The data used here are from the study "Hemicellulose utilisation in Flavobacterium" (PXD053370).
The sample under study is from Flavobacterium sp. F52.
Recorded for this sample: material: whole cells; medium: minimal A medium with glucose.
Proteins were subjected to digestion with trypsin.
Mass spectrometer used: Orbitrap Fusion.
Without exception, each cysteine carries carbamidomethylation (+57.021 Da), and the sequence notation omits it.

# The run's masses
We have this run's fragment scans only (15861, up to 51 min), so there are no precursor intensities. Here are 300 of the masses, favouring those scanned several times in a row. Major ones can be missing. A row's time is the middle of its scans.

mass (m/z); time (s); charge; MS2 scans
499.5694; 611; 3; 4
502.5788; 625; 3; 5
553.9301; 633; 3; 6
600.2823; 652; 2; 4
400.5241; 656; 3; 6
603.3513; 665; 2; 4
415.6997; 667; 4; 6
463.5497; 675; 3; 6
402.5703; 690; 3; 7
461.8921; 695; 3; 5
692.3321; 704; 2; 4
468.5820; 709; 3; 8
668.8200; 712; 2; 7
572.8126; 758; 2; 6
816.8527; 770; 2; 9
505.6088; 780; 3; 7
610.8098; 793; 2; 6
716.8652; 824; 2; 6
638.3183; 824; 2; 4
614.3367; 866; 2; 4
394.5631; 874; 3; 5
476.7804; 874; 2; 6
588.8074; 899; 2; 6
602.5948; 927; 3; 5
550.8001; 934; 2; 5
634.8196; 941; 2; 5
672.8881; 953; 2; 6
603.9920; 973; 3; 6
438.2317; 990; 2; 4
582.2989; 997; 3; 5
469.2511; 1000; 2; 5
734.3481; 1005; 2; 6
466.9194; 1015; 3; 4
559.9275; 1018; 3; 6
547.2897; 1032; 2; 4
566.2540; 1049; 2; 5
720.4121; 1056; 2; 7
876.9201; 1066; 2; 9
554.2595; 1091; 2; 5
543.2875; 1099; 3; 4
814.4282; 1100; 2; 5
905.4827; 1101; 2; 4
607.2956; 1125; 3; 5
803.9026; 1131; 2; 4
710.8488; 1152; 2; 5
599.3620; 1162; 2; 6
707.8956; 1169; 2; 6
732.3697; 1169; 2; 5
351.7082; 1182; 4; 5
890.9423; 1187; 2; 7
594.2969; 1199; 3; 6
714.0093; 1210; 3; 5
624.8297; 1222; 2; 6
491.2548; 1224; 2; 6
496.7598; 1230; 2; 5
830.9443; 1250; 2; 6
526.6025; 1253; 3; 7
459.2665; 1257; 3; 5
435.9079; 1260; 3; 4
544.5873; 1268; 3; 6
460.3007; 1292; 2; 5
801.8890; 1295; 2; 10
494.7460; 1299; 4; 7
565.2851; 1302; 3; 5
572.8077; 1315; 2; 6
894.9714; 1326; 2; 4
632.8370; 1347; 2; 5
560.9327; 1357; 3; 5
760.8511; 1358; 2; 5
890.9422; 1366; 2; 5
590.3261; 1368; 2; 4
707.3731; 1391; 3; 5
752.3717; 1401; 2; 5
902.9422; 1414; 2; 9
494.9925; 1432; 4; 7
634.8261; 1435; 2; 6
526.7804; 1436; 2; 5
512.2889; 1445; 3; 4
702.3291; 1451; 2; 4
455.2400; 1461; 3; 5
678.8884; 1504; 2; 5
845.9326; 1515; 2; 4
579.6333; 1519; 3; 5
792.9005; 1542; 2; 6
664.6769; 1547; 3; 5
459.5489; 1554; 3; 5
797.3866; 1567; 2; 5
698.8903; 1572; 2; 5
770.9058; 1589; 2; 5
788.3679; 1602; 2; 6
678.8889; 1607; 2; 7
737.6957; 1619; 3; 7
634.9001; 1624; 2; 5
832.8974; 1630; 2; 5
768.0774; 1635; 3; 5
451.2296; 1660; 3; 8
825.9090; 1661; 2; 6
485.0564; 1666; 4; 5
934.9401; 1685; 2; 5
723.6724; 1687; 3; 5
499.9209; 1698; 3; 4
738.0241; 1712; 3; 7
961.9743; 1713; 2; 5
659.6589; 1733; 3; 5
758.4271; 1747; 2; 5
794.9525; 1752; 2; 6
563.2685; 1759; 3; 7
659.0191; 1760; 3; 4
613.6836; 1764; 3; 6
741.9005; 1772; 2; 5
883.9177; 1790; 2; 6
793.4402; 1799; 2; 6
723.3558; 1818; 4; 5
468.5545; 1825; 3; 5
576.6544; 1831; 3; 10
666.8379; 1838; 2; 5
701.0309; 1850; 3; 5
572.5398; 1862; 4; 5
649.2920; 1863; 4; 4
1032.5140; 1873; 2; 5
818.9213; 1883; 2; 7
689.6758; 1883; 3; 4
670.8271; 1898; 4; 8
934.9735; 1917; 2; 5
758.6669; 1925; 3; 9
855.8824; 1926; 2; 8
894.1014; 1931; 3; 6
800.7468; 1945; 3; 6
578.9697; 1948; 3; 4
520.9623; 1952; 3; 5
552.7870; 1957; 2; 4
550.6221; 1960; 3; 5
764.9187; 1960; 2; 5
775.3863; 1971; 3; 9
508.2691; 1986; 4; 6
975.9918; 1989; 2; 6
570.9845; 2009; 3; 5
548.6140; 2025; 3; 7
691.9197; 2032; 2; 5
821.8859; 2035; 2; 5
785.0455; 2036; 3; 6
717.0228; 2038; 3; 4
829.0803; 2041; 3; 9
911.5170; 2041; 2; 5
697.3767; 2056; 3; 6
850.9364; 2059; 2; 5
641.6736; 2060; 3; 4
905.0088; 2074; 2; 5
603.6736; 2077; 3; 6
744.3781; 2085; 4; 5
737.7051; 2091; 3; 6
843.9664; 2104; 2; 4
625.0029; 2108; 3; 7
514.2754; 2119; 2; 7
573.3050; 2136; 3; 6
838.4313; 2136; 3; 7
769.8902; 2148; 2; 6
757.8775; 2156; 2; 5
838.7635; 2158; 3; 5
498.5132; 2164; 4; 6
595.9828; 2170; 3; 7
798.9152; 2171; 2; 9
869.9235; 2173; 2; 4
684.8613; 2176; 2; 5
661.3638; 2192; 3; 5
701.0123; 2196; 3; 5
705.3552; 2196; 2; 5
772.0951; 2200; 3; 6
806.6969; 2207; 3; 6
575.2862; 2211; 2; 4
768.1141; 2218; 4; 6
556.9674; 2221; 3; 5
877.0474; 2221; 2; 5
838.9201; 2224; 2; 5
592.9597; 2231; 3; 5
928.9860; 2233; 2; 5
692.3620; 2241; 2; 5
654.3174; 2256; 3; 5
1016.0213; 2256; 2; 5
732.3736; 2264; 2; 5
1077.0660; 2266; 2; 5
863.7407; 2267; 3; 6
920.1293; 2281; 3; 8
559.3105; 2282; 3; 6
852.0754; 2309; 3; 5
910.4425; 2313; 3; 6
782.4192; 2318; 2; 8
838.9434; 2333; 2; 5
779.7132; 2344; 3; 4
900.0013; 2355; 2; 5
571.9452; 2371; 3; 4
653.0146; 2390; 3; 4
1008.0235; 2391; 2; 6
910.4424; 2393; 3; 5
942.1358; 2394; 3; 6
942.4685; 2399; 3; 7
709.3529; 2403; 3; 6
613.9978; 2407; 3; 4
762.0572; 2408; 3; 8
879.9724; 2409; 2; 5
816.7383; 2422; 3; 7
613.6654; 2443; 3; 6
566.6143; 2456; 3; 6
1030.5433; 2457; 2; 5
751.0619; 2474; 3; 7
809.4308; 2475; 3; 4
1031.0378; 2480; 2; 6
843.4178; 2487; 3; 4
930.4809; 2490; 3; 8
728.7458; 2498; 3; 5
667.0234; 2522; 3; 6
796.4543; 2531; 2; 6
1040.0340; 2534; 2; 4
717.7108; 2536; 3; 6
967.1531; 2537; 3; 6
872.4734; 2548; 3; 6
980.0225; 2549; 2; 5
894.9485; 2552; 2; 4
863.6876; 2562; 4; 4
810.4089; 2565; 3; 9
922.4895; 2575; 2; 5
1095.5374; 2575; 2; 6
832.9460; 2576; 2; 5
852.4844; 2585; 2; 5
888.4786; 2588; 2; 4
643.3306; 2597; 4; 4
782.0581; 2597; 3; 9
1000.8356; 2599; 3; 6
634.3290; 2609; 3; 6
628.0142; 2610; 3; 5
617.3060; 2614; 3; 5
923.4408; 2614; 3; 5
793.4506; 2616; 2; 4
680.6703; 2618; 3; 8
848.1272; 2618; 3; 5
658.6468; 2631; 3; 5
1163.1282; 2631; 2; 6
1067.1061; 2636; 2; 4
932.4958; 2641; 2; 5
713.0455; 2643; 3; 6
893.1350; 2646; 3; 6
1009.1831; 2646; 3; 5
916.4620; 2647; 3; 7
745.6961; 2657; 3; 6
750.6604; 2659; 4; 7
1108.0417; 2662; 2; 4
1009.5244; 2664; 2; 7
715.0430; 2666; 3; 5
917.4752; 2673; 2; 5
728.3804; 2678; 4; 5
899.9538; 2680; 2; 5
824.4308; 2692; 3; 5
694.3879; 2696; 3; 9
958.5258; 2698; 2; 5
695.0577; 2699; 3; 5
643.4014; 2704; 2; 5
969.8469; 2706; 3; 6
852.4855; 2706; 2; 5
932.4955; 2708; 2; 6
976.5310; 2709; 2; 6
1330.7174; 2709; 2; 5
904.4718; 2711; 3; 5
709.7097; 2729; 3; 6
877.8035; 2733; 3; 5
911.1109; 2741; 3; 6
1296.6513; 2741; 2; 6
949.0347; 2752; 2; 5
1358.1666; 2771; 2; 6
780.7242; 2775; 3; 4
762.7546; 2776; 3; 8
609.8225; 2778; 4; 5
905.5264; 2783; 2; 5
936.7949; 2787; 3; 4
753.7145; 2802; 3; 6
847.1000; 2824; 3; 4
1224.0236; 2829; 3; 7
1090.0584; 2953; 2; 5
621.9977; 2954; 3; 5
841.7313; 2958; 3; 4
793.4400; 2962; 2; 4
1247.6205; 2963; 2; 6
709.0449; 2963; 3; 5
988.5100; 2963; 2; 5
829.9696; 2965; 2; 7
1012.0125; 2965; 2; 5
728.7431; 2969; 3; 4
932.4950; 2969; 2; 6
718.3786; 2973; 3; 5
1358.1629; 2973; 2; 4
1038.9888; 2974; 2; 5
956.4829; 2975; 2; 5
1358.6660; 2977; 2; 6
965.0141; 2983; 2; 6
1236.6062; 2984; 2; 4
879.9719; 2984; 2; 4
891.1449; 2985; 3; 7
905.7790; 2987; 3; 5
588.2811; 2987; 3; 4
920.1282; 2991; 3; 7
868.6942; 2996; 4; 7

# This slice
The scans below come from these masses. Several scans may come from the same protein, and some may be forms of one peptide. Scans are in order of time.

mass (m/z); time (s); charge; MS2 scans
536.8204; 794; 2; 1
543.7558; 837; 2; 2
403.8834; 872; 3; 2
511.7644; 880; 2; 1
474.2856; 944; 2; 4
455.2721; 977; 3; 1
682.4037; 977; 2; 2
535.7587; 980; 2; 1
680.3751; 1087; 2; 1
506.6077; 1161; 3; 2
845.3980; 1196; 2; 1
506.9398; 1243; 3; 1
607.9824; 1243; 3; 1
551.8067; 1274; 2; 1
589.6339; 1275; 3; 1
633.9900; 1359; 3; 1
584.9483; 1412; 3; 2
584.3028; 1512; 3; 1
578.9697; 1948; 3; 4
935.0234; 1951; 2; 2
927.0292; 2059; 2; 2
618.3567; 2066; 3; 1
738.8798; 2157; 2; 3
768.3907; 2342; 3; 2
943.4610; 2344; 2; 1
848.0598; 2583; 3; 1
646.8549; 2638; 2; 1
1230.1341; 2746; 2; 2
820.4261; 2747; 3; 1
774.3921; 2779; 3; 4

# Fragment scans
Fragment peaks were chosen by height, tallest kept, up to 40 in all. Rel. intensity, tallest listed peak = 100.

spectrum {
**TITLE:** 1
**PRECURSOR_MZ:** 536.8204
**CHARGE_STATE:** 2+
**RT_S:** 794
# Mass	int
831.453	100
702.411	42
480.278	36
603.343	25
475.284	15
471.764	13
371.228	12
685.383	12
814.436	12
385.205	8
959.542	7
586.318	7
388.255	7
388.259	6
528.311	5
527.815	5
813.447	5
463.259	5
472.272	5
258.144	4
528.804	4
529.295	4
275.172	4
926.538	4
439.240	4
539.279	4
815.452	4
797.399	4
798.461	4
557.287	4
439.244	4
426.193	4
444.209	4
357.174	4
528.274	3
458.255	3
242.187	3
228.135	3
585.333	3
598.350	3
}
Annotation:
228.135 int. VQ
242.187 b2
258.144 y2-NH3
275.172 y2
357.174 int. EVQ
371.228 b3
388.255 y3
444.209 int. EVQS
458.255 y4-NH3
471.764 y8-NH3²⁺
475.284 y4
480.278 y8²⁺
527.815 parent-H2O²⁺
528.311 parent-NH3²⁺
585.333 y5-H2O
586.318 y5-NH3
598.350 b5
603.343 y5
685.383 b6
702.411 y6
798.461 b7
813.447 y7-H2O
814.436 y7-NH3
831.453 y7
926.538 b8
959.542 y8
Putative peptide: LKEVQSLQK
Assignment confidence: high
Other possibilities: -

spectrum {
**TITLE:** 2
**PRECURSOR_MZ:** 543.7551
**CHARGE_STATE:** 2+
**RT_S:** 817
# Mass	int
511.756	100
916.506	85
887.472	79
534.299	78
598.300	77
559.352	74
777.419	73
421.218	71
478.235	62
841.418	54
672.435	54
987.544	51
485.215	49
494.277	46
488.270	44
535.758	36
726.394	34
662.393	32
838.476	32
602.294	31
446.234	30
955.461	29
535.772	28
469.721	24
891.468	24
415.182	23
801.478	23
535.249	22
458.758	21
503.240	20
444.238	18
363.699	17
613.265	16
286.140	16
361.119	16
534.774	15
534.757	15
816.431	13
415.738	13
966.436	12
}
Annotation:
361.119 b3
363.699 y5²⁺
421.218 y6²⁺
446.234 y7-CH4SO²⁺
469.721 y7-NH3²⁺
478.235 y7²⁺
485.215 y3
511.756 parent-CH4SO²⁺
534.299 y4-CH4SO
598.300 y4
602.294 b5
662.393 y5-CH4SO
726.394 y5
777.419 y6-CH4SO
841.418 y6
891.468 y7-CH4SO
955.461 y7
Putative peptide: MNDKIYM(ox)R
Assignment confidence: high
Other possibilities: -
Probable co-eluting peptide: VADEIGQVKK [z=2] - b3 286.140, b4 415.182, y5 559.352, y6 672.435, y7 801.478, y8 916.506, y9 987.544

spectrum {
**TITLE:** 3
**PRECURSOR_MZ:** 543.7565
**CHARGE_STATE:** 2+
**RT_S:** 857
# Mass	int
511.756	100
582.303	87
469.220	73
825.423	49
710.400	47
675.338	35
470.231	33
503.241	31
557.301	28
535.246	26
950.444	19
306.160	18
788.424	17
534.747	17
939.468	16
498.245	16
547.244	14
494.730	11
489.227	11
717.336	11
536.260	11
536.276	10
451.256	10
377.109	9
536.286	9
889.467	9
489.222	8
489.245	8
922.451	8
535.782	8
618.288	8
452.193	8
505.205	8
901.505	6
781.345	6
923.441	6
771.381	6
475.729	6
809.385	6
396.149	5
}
Annotation:
306.160 y2
377.109 b3
452.193 y3-NH3
469.220 y3
505.205 b4
511.756 parent-CH4SO²⁺
534.747 parent-H2O²⁺
535.246 parent-NH3²⁺
536.286 int. KIYM
582.303 y4
618.288 b5
710.400 y5
781.345 b6
825.423 y6
939.468 y7
Putative peptide: M(ox)NDKIYMR
Assignment confidence: high
Other possibilities: -

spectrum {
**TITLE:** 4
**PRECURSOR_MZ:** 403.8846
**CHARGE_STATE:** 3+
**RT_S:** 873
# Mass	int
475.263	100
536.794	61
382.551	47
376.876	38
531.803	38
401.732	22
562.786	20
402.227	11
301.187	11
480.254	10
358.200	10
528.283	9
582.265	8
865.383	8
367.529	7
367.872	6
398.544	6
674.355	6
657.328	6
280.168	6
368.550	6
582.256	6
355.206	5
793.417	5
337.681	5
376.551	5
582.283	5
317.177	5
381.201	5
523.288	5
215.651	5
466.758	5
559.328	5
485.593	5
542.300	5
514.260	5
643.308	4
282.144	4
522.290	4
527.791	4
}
Annotation:
280.168 y4²⁺
317.177 y7³⁺
337.681 y5²⁺
382.551 parent-CH4SO³⁺
401.732 y6²⁺
475.263 y7²⁺
523.288 y8-NH3²⁺
531.803 y8²⁺
542.300 y4-NH3
559.328 y4
657.328 y5-NH3
674.355 y5
Putative peptide: M(ox)LFKDEVRR
Assignment confidence: high
Other possibilities: -

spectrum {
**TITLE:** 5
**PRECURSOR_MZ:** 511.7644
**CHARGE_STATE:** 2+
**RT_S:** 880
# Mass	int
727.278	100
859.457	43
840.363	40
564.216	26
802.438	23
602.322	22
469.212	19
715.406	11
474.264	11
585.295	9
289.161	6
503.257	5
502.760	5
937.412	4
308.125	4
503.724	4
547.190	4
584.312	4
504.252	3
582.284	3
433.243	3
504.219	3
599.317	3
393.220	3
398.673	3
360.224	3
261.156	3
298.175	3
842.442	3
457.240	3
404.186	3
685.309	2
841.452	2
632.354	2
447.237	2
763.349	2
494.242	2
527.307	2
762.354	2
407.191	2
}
Annotation:
261.156 y2
308.125 b3
360.224 y3
457.240 y4-NH3
474.264 y4
502.760 parent-H2O²⁺
503.257 parent-H2O²⁺ iso1
585.295 y5-NH3
602.322 y5
715.406 y6
802.438 y7
841.452 y8-H2O
859.457 y8
Putative peptide: YGSLQNVNK
Assignment confidence: high
Other possibilities: -
Probable co-eluting peptide: SPIYCDNR [z=2] - y2 289.161, b3 298.175, y3 404.186, y4 564.216, y5 727.278, y6 840.363, y7 937.412

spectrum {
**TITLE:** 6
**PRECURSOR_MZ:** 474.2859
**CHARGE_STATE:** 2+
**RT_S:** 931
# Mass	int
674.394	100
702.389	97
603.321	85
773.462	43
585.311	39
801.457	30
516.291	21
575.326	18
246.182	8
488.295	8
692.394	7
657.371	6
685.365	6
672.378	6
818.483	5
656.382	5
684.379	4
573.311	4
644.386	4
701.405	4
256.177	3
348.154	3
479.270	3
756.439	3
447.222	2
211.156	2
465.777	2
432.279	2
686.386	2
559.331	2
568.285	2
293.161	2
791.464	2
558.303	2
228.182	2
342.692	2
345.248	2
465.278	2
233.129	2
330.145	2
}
Annotation:
228.182 a2
246.182 y2
256.177 b2
293.161 b5-H2O²⁺
330.145 int. PYS-H2O
342.692 b6-H2O²⁺
345.248 y3
348.154 int. PYS
432.279 y4
447.222 int. VPYS
465.278 parent-H2O²⁺
488.295 a4
516.291 b4
575.326 a5
585.311 b5-H2O
603.321 b5
674.394 a6
684.379 b6-H2O
685.365 b6-NH3
692.394 y6
702.389 b6
773.462 a7
791.464 y7
801.457 b7
Putative peptide: RVPYSVVK
Assignment confidence: high
Other possibilities: -

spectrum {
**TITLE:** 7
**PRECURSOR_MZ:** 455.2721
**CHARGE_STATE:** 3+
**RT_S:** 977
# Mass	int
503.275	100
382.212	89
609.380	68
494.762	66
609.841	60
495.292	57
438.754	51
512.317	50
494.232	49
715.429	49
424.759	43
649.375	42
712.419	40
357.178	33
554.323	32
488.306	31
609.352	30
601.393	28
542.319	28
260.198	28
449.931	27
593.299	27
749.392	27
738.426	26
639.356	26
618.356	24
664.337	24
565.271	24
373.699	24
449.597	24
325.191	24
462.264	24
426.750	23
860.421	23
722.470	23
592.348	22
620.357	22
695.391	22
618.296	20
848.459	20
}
Annotation:
260.198 y2
325.191 b6²⁺
357.178 int. NIE
373.699 b7-NH3²⁺
382.212 b7²⁺
426.750 y7²⁺
438.754 b8²⁺
449.597 parent-NH3³⁺
449.931 parent-NH3³⁺ iso1
462.264 y8²⁺
488.306 y4
494.232 int. HNIE
494.762 b9-NH3²⁺
495.292 b5-NH3
503.275 b9²⁺
512.317 b5
554.323 y10²⁺
601.393 y5
609.352 b11²⁺
609.841 y11-NH3²⁺
618.356 y11²⁺
649.375 b6
715.429 y6
Putative peptide: KQAIAHNIEVIK
Assignment confidence: high
Other possibilities: -

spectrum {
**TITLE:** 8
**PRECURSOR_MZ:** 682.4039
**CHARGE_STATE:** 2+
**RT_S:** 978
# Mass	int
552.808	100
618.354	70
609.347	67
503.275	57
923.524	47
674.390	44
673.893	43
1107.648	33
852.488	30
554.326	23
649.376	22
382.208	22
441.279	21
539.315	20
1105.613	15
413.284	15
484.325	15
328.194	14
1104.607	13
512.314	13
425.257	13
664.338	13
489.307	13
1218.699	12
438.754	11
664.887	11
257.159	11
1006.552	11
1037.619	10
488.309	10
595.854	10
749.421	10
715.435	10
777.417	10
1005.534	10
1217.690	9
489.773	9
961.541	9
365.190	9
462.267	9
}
The same neutral mass as scan 7, at another charge and at about the same time. Shared peaks include scan 7's b8²⁺, b9²⁺, b11²⁺, y4, y6, y8²⁺, y10²⁺ and y11²⁺.
Annotation:
257.159 b2
328.194 b3
365.190 int. HNI
382.208 b7²⁺
413.284 a4
438.754 b8²⁺
441.279 b4
462.267 y8²⁺
488.309 y4
503.275 b9²⁺
512.314 b5
552.808 b10²⁺
554.326 y10²⁺
609.347 b11²⁺
618.354 y11²⁺
649.376 b6
673.893 parent-NH3²⁺
674.390 parent-NH3²⁺ iso1
715.435 y6
852.488 y7
923.524 y8
1005.534 b9
1104.607 b10
1105.613 b10 iso1
1107.648 y10
1217.690 b11
1218.699 b11 iso1
Putative peptide: KQAIAHNIEVIK
Assignment confidence: high
Other possibilities: -

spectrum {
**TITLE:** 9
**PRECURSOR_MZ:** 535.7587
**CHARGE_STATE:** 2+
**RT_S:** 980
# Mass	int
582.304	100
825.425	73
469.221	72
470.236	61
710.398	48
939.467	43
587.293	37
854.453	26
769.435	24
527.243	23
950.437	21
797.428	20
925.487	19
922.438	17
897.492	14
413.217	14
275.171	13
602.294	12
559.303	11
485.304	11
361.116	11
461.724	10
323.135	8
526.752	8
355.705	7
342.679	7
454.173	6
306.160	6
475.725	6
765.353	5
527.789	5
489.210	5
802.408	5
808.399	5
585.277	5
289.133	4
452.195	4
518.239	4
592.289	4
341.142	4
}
Relative to scan 2, the neutral mass is about 15.99 Da lighter. Recurring here: scan 2's b3 and b5. Shifted by that mass, divided by the ion's charge: scan 2's y3 to 469.221, y4 to 582.304, y5 to 710.398, y5²⁺ to 355.705, y6 to 825.425.
Annotation:
289.133 y2-NH3
306.160 y2
355.705 y5²⁺
361.116 b3
413.217 y6²⁺
452.195 y3-NH3
461.724 y7-NH3²⁺
469.221 y3
470.236 y7²⁺
489.210 b4
526.752 parent-H2O²⁺
527.243 parent-NH3²⁺
582.304 y4
602.294 b5
710.398 y5
765.353 b6
808.399 y6-NH3
825.425 y6
922.438 y7-NH3
939.467 y7
Putative peptide: MNDKIYMR
Assignment confidence: high
Other possibilities: -

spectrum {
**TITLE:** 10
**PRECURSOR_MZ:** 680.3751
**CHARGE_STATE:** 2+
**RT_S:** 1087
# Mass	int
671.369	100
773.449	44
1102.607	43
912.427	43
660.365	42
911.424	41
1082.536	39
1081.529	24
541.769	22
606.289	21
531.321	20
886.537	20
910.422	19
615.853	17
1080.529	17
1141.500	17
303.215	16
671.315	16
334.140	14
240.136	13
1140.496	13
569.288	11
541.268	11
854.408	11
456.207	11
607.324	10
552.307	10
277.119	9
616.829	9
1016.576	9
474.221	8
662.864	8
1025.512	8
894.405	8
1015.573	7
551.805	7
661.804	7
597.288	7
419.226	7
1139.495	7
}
Annotation:
240.136 b2-H2O
303.215 y2
456.207 b4-H2O
474.221 b4
531.321 y4
551.805 y9²⁺
552.307 y9²⁺ iso1
569.288 b5-H2O
607.324 b10²⁺
615.853 y10²⁺
660.365 y5
671.369 parent-H2O²⁺
773.449 y6
886.537 y7
1015.573 y8
1016.576 y8 iso1
1102.607 y9
Putative peptide: EKSELLEIDRK
Assignment confidence: high
Other possibilities: -

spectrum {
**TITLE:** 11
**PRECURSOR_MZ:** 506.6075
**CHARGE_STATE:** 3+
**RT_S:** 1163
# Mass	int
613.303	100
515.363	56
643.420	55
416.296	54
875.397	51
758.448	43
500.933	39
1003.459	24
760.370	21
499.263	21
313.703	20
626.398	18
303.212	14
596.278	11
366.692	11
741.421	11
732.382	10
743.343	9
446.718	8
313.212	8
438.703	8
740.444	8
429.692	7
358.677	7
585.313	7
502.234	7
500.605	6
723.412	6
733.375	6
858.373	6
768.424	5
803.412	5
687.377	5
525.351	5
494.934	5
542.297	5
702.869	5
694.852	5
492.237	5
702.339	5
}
Annotation:
303.212 y2
313.703 y5-NH3²⁺
416.296 y3
429.692 b7-NH3²⁺
499.263 b4
500.605 parent-H2O³⁺
500.933 parent-NH3³⁺
502.234 b8²⁺
515.363 y4
596.278 b5-NH3
613.303 b5
626.398 y5-NH3
643.420 y5
702.869 y11²⁺
740.444 y6-H2O
741.421 y6-NH3
743.343 b6-NH3
758.448 y6
760.370 b6
858.373 b7-NH3
875.397 b7
1003.459 b8
Putative peptide: LRDNNFDQVIKR
Assignment confidence: high
Other possibilities: -

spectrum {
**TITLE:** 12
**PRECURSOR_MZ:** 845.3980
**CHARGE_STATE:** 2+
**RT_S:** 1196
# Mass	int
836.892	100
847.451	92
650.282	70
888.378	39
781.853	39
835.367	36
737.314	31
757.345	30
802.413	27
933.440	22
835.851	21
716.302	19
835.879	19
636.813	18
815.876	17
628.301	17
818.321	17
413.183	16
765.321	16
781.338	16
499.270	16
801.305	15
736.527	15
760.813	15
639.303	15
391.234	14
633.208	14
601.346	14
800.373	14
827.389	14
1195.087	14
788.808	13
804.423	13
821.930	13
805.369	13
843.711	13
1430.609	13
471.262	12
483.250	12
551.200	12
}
Annotation:
391.234 y3
471.262 a5
499.270 b5
628.301 b6
650.282 b12²⁺
737.314 y13-NH3²⁺
757.345 b7
781.338 y14²⁺
802.413 y7
836.892 parent-NH3²⁺
888.378 b8
933.440 y8
1430.609 b13
Putative peptide: KANGQEEMPANEMLK
Assignment confidence: high
Other possibilities: -

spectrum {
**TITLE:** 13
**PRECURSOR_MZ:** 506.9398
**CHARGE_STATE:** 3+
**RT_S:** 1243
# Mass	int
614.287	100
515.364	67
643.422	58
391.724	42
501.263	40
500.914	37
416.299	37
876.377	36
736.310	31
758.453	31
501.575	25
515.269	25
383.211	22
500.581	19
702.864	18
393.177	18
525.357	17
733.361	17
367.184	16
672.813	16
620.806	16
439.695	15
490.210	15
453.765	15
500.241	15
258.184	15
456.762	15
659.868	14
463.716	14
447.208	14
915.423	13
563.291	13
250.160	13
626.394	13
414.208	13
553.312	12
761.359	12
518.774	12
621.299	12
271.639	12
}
Against scan 11, this peptide measures about 1.00 Da heavier. Shared peaks include that scan's y3, y4, y5 and y6. Moved by the same mass: scan 11's b5 to 614.287, b6 to 761.359, b7 to 876.377.
Annotation:
258.184 y4²⁺
416.299 y3
500.241 b4
501.263 parent-NH3³⁺
515.364 y4
614.287 b5
626.394 y5-NH3
643.422 y5
733.361 a6
758.453 y6
761.359 b6
876.377 b7
Putative peptide: LRDN(deam)NFDQVIKR
Assignment confidence: medium
Other possibilities: LRDNN(deam)FDQVIKR, very low
Positional isomers that this scan does not fully resolve.

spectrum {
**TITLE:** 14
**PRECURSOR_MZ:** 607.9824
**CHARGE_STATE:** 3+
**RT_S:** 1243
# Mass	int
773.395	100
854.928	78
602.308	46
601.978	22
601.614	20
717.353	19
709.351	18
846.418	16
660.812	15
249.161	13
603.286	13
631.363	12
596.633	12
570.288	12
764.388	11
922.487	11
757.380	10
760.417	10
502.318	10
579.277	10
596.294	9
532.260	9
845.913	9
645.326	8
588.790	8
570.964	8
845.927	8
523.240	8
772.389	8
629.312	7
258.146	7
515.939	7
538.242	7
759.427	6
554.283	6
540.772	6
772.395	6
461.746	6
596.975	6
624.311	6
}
Annotation:
249.161 a2
258.146 y2-H2O
461.746 y7²⁺
502.318 y4
532.260 b8²⁺
570.288 y13³⁺
596.294 b9²⁺
601.978 parent-H2O³⁺
602.308 parent-NH3³⁺
631.363 y5
660.812 b10²⁺
709.351 y11²⁺
717.353 b11²⁺
759.427 y6
764.388 y12-H2O²⁺
772.395 b6
773.395 y12²⁺
845.927 y13-H2O²⁺
846.418 y13-NH3²⁺
854.928 y13²⁺
922.487 y7
Putative peptide: LYKEHTQYQEILEK
Assignment confidence: high
Other possibilities: -

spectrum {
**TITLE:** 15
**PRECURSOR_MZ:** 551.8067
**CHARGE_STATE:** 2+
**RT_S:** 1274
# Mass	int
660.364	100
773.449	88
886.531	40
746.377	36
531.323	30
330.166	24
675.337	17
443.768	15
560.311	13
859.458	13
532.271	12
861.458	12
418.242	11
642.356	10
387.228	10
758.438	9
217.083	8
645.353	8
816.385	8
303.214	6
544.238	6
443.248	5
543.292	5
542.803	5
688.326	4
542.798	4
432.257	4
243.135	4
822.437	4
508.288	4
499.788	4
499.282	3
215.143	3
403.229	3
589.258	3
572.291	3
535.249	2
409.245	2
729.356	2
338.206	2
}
Relative to scan 10, this peptide measures about 257.14 Da lighter. The peaks in common include that scan's y2, y4, y5, y6 and y7. Moved by the same mass: scan 10's b4 to 217.083 (b2 here).
Annotation:
217.083 b2
303.214 y2
330.166 b3
387.228 y6²⁺
418.242 y3
443.248 b4
443.768 y7²⁺
499.282 y8-H2O²⁺
499.788 y8-H2O²⁺ iso1
508.288 y8²⁺
531.323 y4
542.803 parent-H2O²⁺
543.292 parent-NH3²⁺
572.291 b5
642.356 y5-H2O
660.364 y5
773.449 y6
886.531 y7
Putative peptide: SELLEIDRK
Assignment confidence: high
Other possibilities: -
Probable co-eluting peptide: ELIADQGSIR [z=2] - b2 243.135, y4 432.257, y5 560.311, y6 675.337, y7 746.377, y8 859.458

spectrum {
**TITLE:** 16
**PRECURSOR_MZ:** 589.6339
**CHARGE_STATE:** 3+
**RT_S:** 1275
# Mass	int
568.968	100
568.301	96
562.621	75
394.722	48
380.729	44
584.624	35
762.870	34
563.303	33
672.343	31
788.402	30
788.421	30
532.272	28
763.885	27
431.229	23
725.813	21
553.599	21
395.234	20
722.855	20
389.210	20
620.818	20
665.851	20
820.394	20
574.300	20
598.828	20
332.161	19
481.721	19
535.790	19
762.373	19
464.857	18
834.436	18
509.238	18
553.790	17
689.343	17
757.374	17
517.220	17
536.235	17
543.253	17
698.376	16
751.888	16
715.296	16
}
Annotation:
394.722 b6²⁺
481.721 y8-NH3²⁺
532.272 b8²⁺
568.301 parent-CH4SO³⁺
689.343 b11-NH3²⁺
762.373 b12²⁺
762.870 b12²⁺ iso1
Putative peptide: KRNEIFQM(ox)AM(ox)LEPK
Assignment confidence: low
Other possibilities: -

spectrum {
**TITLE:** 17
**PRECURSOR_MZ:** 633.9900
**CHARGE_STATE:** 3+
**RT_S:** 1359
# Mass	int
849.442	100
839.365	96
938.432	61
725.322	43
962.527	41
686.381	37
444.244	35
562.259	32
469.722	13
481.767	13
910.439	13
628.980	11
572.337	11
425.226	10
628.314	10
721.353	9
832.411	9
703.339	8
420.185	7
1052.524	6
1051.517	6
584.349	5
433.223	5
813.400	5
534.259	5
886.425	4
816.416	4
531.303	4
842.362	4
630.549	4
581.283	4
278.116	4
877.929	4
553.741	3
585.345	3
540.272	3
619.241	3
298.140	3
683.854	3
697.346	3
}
Annotation:
298.140 int. PAE
420.185 b6²⁺
425.226 y7²⁺
444.244 y4
469.722 b7²⁺
481.767 y8²⁺
531.303 y9²⁺
562.259 b4
572.337 y5
628.314 parent-NH3³⁺
686.381 y6
725.322 b5
832.411 y7-NH3
839.365 b6
849.442 y7
910.439 a7
938.432 b7
962.527 y8
1051.517 b8
1052.524 b8 iso1
Putative peptide: RFEQ(deam)YNVIYNKPAEK
Assignment confidence: high
Other possibilities: -

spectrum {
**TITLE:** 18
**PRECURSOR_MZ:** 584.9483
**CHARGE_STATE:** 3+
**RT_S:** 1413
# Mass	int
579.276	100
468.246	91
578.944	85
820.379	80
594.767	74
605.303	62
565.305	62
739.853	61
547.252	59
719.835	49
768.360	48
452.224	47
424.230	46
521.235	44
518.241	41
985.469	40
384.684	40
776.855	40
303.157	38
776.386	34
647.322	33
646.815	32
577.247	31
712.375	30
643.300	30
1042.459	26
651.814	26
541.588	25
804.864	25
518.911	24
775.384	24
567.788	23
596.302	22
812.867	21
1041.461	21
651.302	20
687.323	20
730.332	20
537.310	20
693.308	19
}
Annotation:
303.157 y5²⁺
384.684 y6²⁺
424.230 a4
452.224 b4
468.246 y4
518.241 y13³⁺
521.235 y9²⁺
537.310 a5
547.252 y14³⁺
565.305 b5
578.944 parent-H2O³⁺
579.276 parent-NH3³⁺
594.767 y10²⁺
605.303 y5
643.300 b11²⁺
651.302 y11²⁺
712.375 b6
719.835 y12²⁺
730.332 b13²⁺
768.360 y6
776.855 y13²⁺
820.379 y14²⁺
985.469 b9
1041.461 y9
1042.459 y9 iso1
Putative peptide: LSNHIFSGEYHSSFK
Assignment confidence: high
Other possibilities: -

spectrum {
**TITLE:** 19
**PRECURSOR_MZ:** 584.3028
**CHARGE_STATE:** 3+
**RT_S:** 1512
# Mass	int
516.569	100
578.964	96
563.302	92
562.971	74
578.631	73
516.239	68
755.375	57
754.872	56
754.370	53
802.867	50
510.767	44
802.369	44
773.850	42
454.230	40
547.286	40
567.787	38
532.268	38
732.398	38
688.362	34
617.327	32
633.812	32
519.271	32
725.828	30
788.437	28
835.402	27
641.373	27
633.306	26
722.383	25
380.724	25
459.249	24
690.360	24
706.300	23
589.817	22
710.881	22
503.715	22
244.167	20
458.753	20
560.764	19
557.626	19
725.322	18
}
Annotation:
244.167 y2
458.753 b7²⁺
532.268 b8²⁺
562.971 parent-CH4SO³⁺
563.302 parent-CH4SO³⁺ iso1
567.787 b9²⁺
578.631 parent-NH3³⁺
578.964 parent-NH3³⁺ iso1
617.327 y5
633.306 b10²⁺
633.812 b10²⁺ iso1
641.373 b5
688.362 y6
754.370 b12²⁺
754.872 b12²⁺ iso1
755.375 b12²⁺ iso2
788.437 b6
835.402 y7
Putative peptide: KRNEIFQM(ox)AMLEPK
Assignment confidence: high
Other possibilities: -

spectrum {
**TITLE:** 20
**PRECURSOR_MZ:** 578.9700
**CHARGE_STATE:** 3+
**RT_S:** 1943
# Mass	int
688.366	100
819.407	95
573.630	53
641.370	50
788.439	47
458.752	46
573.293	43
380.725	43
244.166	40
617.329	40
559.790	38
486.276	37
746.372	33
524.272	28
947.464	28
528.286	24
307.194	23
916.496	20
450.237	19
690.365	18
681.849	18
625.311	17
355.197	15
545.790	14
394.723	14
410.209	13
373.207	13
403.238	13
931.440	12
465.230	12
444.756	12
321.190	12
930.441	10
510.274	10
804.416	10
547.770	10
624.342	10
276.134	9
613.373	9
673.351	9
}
Compared with scan 19, this peptide measures about 16.00 Da lighter. Recurring here: that scan's b5, b6, b7²⁺, y2, y5 and y6. Shifted by that mass, divided by the ion's charge: scan 19's b8²⁺ to 524.272, b9²⁺ to 559.790, b10²⁺ to 625.311, b12²⁺ to 746.372, y7 to 819.407.
Annotation:
244.166 y2
276.134 int. FQ
321.190 b5²⁺
355.197 y3-H2O
373.207 y3
394.723 b6²⁺
410.209 y7²⁺
450.237 b7-NH3²⁺
458.752 b7²⁺
465.230 y8-H2O²⁺
510.274 b4-H2O
524.272 b8²⁺
528.286 b4
547.770 y9²⁺
559.790 b9²⁺
573.293 parent-NH3³⁺
573.630 parent-NH3³⁺ iso1
613.373 a5
617.329 y5
624.342 b5-NH3
625.311 b10²⁺
641.370 b5
681.849 b11²⁺
688.366 y6
746.372 b12²⁺
788.439 b6
819.407 y7
916.496 b7
930.441 y8-NH3
931.440 y8-NH3 iso1
947.464 y8
Putative peptide: KRNEIFQMAMLEPK
Assignment confidence: high
Other possibilities: -

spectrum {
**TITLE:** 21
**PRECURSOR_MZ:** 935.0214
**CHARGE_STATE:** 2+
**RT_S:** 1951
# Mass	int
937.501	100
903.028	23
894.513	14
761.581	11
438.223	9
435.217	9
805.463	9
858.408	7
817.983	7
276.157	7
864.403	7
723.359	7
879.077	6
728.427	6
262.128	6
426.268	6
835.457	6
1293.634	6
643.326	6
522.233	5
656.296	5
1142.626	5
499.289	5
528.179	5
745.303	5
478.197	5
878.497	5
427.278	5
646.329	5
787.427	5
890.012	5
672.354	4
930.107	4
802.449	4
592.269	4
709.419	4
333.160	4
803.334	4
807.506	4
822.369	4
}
Annotation:
276.157 y2
499.289 y4-H2O
656.296 b6-H2O
709.419 y6-H2O
903.028 parent-CH4SO²⁺
1142.626 b11
Putative peptide: M(ox)IEQGVIGGIKPIIQEK
Assignment confidence: low
Other possibilities: -

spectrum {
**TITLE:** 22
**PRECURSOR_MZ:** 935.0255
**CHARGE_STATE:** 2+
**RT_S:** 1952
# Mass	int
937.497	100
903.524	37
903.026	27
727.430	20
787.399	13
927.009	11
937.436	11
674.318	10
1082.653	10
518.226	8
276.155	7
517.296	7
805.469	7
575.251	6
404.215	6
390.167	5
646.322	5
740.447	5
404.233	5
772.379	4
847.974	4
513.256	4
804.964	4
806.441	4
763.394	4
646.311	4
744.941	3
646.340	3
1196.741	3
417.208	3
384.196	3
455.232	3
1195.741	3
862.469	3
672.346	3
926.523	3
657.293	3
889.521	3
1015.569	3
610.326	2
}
Annotation:
276.155 y2
390.167 b3
404.215 y3
517.296 y4
518.226 b4
575.251 b5
646.322 a6
657.293 b6-NH3
674.318 b6
727.430 y6
740.447 y14²⁺
787.399 b7
804.964 y15²⁺
805.469 y15²⁺ iso1
903.026 parent-CH4SO²⁺
903.524 parent-CH4SO²⁺ iso1
926.523 parent-NH3²⁺
1082.653 y10
1195.741 y11
1196.741 y11 iso1
Putative peptide: M(ox)IEQGVIGGIKPIIQEK
Assignment confidence: high
Other possibilities: -

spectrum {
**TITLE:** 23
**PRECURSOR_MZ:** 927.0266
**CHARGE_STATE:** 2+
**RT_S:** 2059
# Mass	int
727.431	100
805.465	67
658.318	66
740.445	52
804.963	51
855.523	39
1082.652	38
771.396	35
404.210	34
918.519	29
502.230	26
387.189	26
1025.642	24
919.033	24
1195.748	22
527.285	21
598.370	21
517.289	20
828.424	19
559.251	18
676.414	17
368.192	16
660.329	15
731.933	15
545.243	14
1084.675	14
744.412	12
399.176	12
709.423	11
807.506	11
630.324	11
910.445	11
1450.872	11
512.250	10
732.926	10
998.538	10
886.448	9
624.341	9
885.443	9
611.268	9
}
Relative to scan 22, the neutral mass is about 16.00 Da lighter. Recurring here: scan 22's y3, y4, y6, y10, y14²⁺ and y15²⁺. Moved by the same mass: that scan's b4 to 502.230, b5 to 559.251, b6 to 658.318, b7 to 771.396.
Annotation:
387.189 y3-NH3
404.210 y3
502.230 b4
517.289 y4
559.251 b5
598.370 y11²⁺
630.324 a6
658.318 b6
676.414 y13²⁺
709.423 y6-H2O
727.431 y6
731.933 y14-NH3²⁺
740.445 y14²⁺
771.396 b7
804.963 y15²⁺
805.465 y15²⁺ iso1
828.424 b8
855.523 y7
885.443 b9
886.448 b9 iso1
918.519 parent-NH3²⁺
998.538 b10
1082.652 y10
Putative peptide: MIEQGVIGGIKPIIQEK
Assignment confidence: high
Other possibilities: -

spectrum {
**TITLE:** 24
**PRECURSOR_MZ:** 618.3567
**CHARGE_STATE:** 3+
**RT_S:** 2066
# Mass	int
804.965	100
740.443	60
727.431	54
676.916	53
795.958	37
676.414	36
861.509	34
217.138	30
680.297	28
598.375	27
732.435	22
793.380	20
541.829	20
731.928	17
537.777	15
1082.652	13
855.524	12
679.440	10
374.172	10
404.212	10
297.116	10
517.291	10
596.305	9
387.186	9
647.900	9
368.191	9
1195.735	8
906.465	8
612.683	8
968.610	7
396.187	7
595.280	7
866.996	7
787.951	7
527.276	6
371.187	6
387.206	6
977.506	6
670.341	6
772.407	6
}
The same neutral mass as scan 23, in a different charge state and at about the same time. Shared peaks include that scan's y4, y6, y7, y10, y11²⁺, y13²⁺, y14²⁺ and y15²⁺.
Annotation:
217.138 a2
374.172 b3
387.186 y3-NH3
404.212 y3
517.291 y4
541.829 y10²⁺
598.375 y11²⁺
612.683 parent-NH3³⁺
647.900 y12²⁺
676.414 y13²⁺
676.916 y13²⁺ iso1
727.431 y6
731.928 y14-NH3²⁺
732.435 y14-NH3²⁺ iso1
740.443 y14²⁺
795.958 y15-H2O²⁺
804.965 y15²⁺
855.524 y7
861.509 y16²⁺
968.610 y8
1082.652 y10
1195.735 y11
Putative peptide: MIEQGVIGGIKPIIQEK
Assignment confidence: high
Other possibilities: -

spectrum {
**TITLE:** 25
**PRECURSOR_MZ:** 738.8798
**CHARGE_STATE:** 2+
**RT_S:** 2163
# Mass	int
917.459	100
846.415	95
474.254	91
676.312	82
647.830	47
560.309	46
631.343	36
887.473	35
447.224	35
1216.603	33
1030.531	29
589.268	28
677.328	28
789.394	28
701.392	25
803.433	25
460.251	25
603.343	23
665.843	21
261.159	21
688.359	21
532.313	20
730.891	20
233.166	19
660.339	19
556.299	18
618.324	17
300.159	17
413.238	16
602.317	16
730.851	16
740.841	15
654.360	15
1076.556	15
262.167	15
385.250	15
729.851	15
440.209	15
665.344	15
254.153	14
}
Annotation:
233.166 a2
261.159 b2
413.238 int. LGEL
447.224 b4
474.254 y4
532.313 a5
560.309 b5
631.343 b6
665.344 y13²⁺
665.843 y13²⁺ iso1
676.312 y6
688.359 b7
789.394 y7
846.415 y8
917.459 y9
1030.531 y10
1216.603 y12
Putative peptide: FLGELAGISDPETK
Assignment confidence: high
Other possibilities: -

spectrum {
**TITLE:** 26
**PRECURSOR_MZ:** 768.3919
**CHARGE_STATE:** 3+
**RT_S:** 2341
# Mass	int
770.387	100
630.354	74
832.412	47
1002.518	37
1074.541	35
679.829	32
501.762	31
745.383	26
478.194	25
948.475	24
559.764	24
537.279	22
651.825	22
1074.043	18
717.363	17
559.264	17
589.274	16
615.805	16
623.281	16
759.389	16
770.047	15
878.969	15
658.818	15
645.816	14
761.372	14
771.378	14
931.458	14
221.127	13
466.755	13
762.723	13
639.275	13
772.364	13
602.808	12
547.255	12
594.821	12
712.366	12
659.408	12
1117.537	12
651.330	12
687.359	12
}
Annotation:
501.762 y9²⁺
537.279 y10²⁺
559.264 b11²⁺
615.805 b12²⁺
630.354 y5
651.330 b13²⁺
679.829 b14²⁺
745.383 y6
771.378 b16-NH3²⁺
832.412 y7
931.458 b9
1002.518 y9
1074.043 y20²⁺
1074.541 y20²⁺ iso1
Putative peptide: GVDAGDRFLGELAGISDPETKR
Assignment confidence: fairly high
Other possibilities: -

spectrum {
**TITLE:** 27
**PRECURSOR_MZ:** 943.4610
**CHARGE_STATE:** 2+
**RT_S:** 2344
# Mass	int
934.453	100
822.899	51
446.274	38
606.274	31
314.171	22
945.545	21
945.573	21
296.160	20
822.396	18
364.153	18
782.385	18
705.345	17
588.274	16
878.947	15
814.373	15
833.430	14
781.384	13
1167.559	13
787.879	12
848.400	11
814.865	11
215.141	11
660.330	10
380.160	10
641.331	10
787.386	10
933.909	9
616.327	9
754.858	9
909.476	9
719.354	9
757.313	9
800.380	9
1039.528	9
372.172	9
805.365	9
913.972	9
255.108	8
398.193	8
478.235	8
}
Annotation:
215.141 a2
296.160 b3-H2O
314.171 b3
372.172 int. ELE
446.274 y3
606.274 b5
705.345 y11²⁺
719.354 b6
781.384 y6
805.365 b13-NH3²⁺
822.396 y13²⁺
848.400 b7
878.947 y14²⁺
909.476 y7
934.453 parent-H2O²⁺
1167.559 y9
Putative peptide: ELAYELEEKGYDWIK
Assignment confidence: high
Other possibilities: -

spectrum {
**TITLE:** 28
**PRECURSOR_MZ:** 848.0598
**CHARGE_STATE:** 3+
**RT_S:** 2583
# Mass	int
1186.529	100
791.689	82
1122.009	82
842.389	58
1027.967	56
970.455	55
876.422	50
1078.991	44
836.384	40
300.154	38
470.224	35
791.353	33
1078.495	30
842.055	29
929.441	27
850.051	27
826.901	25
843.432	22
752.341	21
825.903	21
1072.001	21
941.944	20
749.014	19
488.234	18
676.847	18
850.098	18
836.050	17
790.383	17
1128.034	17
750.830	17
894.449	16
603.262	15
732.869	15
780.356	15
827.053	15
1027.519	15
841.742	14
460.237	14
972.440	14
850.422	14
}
Annotation:
300.154 b3
460.237 a5
470.224 b5-H2O
488.234 b5
603.262 b6
732.869 y11²⁺
750.830 b14²⁺
790.383 y12²⁺
791.353 y20³⁺
791.689 y20³⁺ iso1
825.903 y13²⁺
842.055 parent-H2O³⁺
842.389 parent-NH3³⁺
876.422 y14²⁺
929.441 y7
941.944 y15²⁺
970.455 y16²⁺
1027.967 y17²⁺
1078.495 y18²⁺
1078.991 y18²⁺ iso1
1122.009 y19²⁺
1186.529 y20²⁺
Putative peptide: AVESTDGMTADWVHLPYDFLM(ox)K
Assignment confidence: high
Other possibilities: -

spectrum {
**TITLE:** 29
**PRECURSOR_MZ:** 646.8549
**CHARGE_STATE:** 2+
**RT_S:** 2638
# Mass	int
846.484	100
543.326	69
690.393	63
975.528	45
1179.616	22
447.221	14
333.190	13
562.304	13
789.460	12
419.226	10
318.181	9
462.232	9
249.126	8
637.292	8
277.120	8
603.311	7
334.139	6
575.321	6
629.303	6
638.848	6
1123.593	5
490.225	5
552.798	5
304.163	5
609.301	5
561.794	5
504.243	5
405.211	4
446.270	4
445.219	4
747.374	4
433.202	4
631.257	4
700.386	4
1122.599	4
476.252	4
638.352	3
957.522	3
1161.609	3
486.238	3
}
Annotation:
304.163 int. GVF
318.181 b3
333.190 y2
334.139 int. GFE
419.226 a4
446.270 y3
447.221 b4
486.238 b5-H2O
504.243 b5
543.326 y4
552.798 y9-H2O²⁺
561.794 y9²⁺
603.311 b6
690.393 y5
789.460 y6
846.484 y7
957.522 y8-H2O
975.528 y8
1122.599 y9
1161.609 y10-H2O
1179.616 y10
Putative peptide: IGFEGVFPIWK
Assignment confidence: high
Other possibilities: -

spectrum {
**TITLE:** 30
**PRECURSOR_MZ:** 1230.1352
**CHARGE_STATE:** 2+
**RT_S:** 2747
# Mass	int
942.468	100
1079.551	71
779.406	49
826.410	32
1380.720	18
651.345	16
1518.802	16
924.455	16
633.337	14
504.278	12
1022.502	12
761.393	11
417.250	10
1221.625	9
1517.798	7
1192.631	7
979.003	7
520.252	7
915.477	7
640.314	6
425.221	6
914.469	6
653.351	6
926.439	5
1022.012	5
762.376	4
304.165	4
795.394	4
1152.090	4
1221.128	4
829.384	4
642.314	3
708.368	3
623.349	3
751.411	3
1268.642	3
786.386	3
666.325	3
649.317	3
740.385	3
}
Annotation:
304.165 b3
417.250 b4
425.221 y3
504.278 b5
623.349 a6
633.337 b6-H2O
640.314 y5
651.345 b6
751.411 a7
761.393 b7-H2O
762.376 b7-NH3
779.406 b7
826.410 y7
914.469 a8
924.455 b8-H2O
942.468 b8
1022.012 y18²⁺
1022.502 b9-NH3
1079.551 y10
1152.090 y20²⁺
1192.631 y11
1221.128 parent-H2O²⁺
1221.625 parent-NH3²⁺
1380.720 b12
1517.798 y14
Putative peptide: GVFLSFQYPVEIPGVSVTNFMK
Assignment confidence: high
Other possibilities: -

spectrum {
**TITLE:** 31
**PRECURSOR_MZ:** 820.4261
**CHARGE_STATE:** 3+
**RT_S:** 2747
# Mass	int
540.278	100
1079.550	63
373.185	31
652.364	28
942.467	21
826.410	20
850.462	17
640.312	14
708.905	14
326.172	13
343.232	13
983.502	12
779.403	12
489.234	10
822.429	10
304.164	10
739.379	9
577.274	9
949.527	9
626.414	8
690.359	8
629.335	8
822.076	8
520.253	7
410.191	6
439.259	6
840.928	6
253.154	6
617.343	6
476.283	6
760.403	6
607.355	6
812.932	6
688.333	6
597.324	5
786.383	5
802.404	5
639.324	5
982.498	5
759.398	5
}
The same neutral mass as scan 30, in a different charge state and at about the same time. The peaks in common include that scan's b3, b7, b8, y5, y7 and y10.
Annotation:
304.164 b3
326.172 int. PVE
489.234 int. YPVE
540.278 y10²⁺
640.312 y5
739.379 y6
759.398 y14²⁺
779.403 b7
826.410 y7
840.928 y15²⁺
942.467 b8
982.498 y9
1079.550 y10
Putative peptide: GVFLSFQYPVEIPGVSVTNFMK
Assignment confidence: fairly high
Other possibilities: -

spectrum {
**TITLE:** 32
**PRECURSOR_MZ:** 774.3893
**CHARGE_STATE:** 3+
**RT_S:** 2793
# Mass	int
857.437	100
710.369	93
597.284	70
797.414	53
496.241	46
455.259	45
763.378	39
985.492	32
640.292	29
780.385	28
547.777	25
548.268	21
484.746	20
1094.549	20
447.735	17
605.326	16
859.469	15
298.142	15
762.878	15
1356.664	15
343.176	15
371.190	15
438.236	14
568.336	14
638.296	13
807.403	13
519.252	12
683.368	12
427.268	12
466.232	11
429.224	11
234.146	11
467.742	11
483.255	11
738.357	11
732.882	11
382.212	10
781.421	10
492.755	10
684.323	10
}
Annotation:
234.146 y2
371.190 int. LEQ
427.268 a5
429.224 y7²⁺
438.236 b5-NH3
455.259 b5
484.746 y8-NH3²⁺
496.241 y4
568.336 b6
597.284 y5
683.368 b7
710.369 y6
762.878 y13²⁺
780.385 b8-NH3
797.414 b8
857.437 y7
985.492 y8
1094.549 b11
1356.664 y11
Putative peptide: IGGNIIDNPAELEQFITDFSK
Assignment confidence: low
Other possibilities: IGGNIIDNPAELEQFLTDFSK, low
Leucine and isoleucine cannot be told apart here.

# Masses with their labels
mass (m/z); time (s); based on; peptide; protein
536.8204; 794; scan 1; LKEVQSLQK; Outer membrane protein TolC (A0ABY0L9H8)
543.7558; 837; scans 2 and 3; M(ox)NDKIYMR; rplM
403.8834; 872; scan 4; M(ox)LFKDEVRR; guaA
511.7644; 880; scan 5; YGSLQNVNK; Xylose isomerase (A0AAC9GKK7)
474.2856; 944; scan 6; RVPYSVVK; -
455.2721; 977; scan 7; KQAIAHNIEVIK; Xylose isomerase (A0AAC9GKK7)
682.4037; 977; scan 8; KQAIAHNIEVIK; Xylose isomerase (A0AAC9GKK7)
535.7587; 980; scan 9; MNDKIYMR; rplM
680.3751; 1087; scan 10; EKSELLEIDRK; sufC
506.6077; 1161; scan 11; LRDNNFDQVIKR; mltG
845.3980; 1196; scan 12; KANGQEEMPANEMLK; sufC
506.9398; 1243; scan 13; LRDN(deam)NFDQVIKR (site uncertain); mltG
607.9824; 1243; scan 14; LYKEHTQYQEILEK; Outer membrane protein TolC (A0ABY0L9H8)
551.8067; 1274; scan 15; SELLEIDRK; sufC
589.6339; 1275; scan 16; KRNEIFQM(ox)AM(ox)LEPK (uncertain); sufC, if the peptide is right
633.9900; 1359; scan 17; RFEQ(deam)YNVIYNKPAEK; -
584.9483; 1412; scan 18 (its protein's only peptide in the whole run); LSNHIFSGEYHSSFK; VWFA domain-containing protein (A0AAC9GJ85) (rests on one peptide)
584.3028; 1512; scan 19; KRNEIFQM(ox)AMLEPK; sufC
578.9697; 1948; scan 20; KRNEIFQMAMLEPK; sufC
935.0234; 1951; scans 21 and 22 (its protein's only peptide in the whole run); M(ox)IEQGVIGGIKPIIQEK; AsnC family transcriptional regulator (A0A444W5M7) (rests on one peptide)
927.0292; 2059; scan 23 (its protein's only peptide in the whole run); MIEQGVIGGIKPIIQEK; AsnC family transcriptional regulator (A0A444W5M7) (rests on one peptide)
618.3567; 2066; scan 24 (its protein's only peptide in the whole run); MIEQGVIGGIKPIIQEK; AsnC family transcriptional regulator (A0A444W5M7) (rests on one peptide)
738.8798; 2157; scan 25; FLGELAGISDPETK; guaA
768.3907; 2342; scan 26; GVDAGDRFLGELAGISDPETKR; guaA
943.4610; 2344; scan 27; ELAYELEEKGYDWIK; sufC
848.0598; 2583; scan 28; AVESTDGMTADWVHLPYDFLM(ox)K; guaA
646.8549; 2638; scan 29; IGFEGVFPIWK; -
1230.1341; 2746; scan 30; GVFLSFQYPVEIPGVSVTNFMK; sufC
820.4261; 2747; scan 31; GVFLSFQYPVEIPGVSVTNFMK; sufC
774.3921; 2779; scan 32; IGGNIIDNPAELEQFITDFSK (I or L uncertain); argB

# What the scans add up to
- Scans 1 and 14: 2 peptides of Outer membrane protein TolC (SAMN02927916_0579, A0ABY0L9H8, Flavobacterium anhuiense). These scans cover residues 185-193 and 368-381 of its 451 residues.
- Scans 4, 25, 26 and 28: 4 peptides of GMP synthase [glutamine-hydrolyzing] (guaA, A0A1G5E7M4, Flavobacterium anhuiense). These scans cover residues 272-293, 362-370 and 458-479 of its 509 residues.
- Scans 5, 7 and 8: 2 peptides of Xylose isomerase (BB050_03247, A0AAC9GKK7, Flavobacterium anhuiense). These scans cover residues 137-145 and 149-160 of its 424 residues.
- Scans 10, 12, 15, 19, 20, 27, 30 and 31: 6 peptides of ATP-dependent transporter SufC (sufC, A0A1G5BKR8, Flavobacterium anhuiense). These scans cover residues 79-100, 108-122, 126-136, 152-165 and 231-245 of its 248 residues. Scan 16 may belong here too.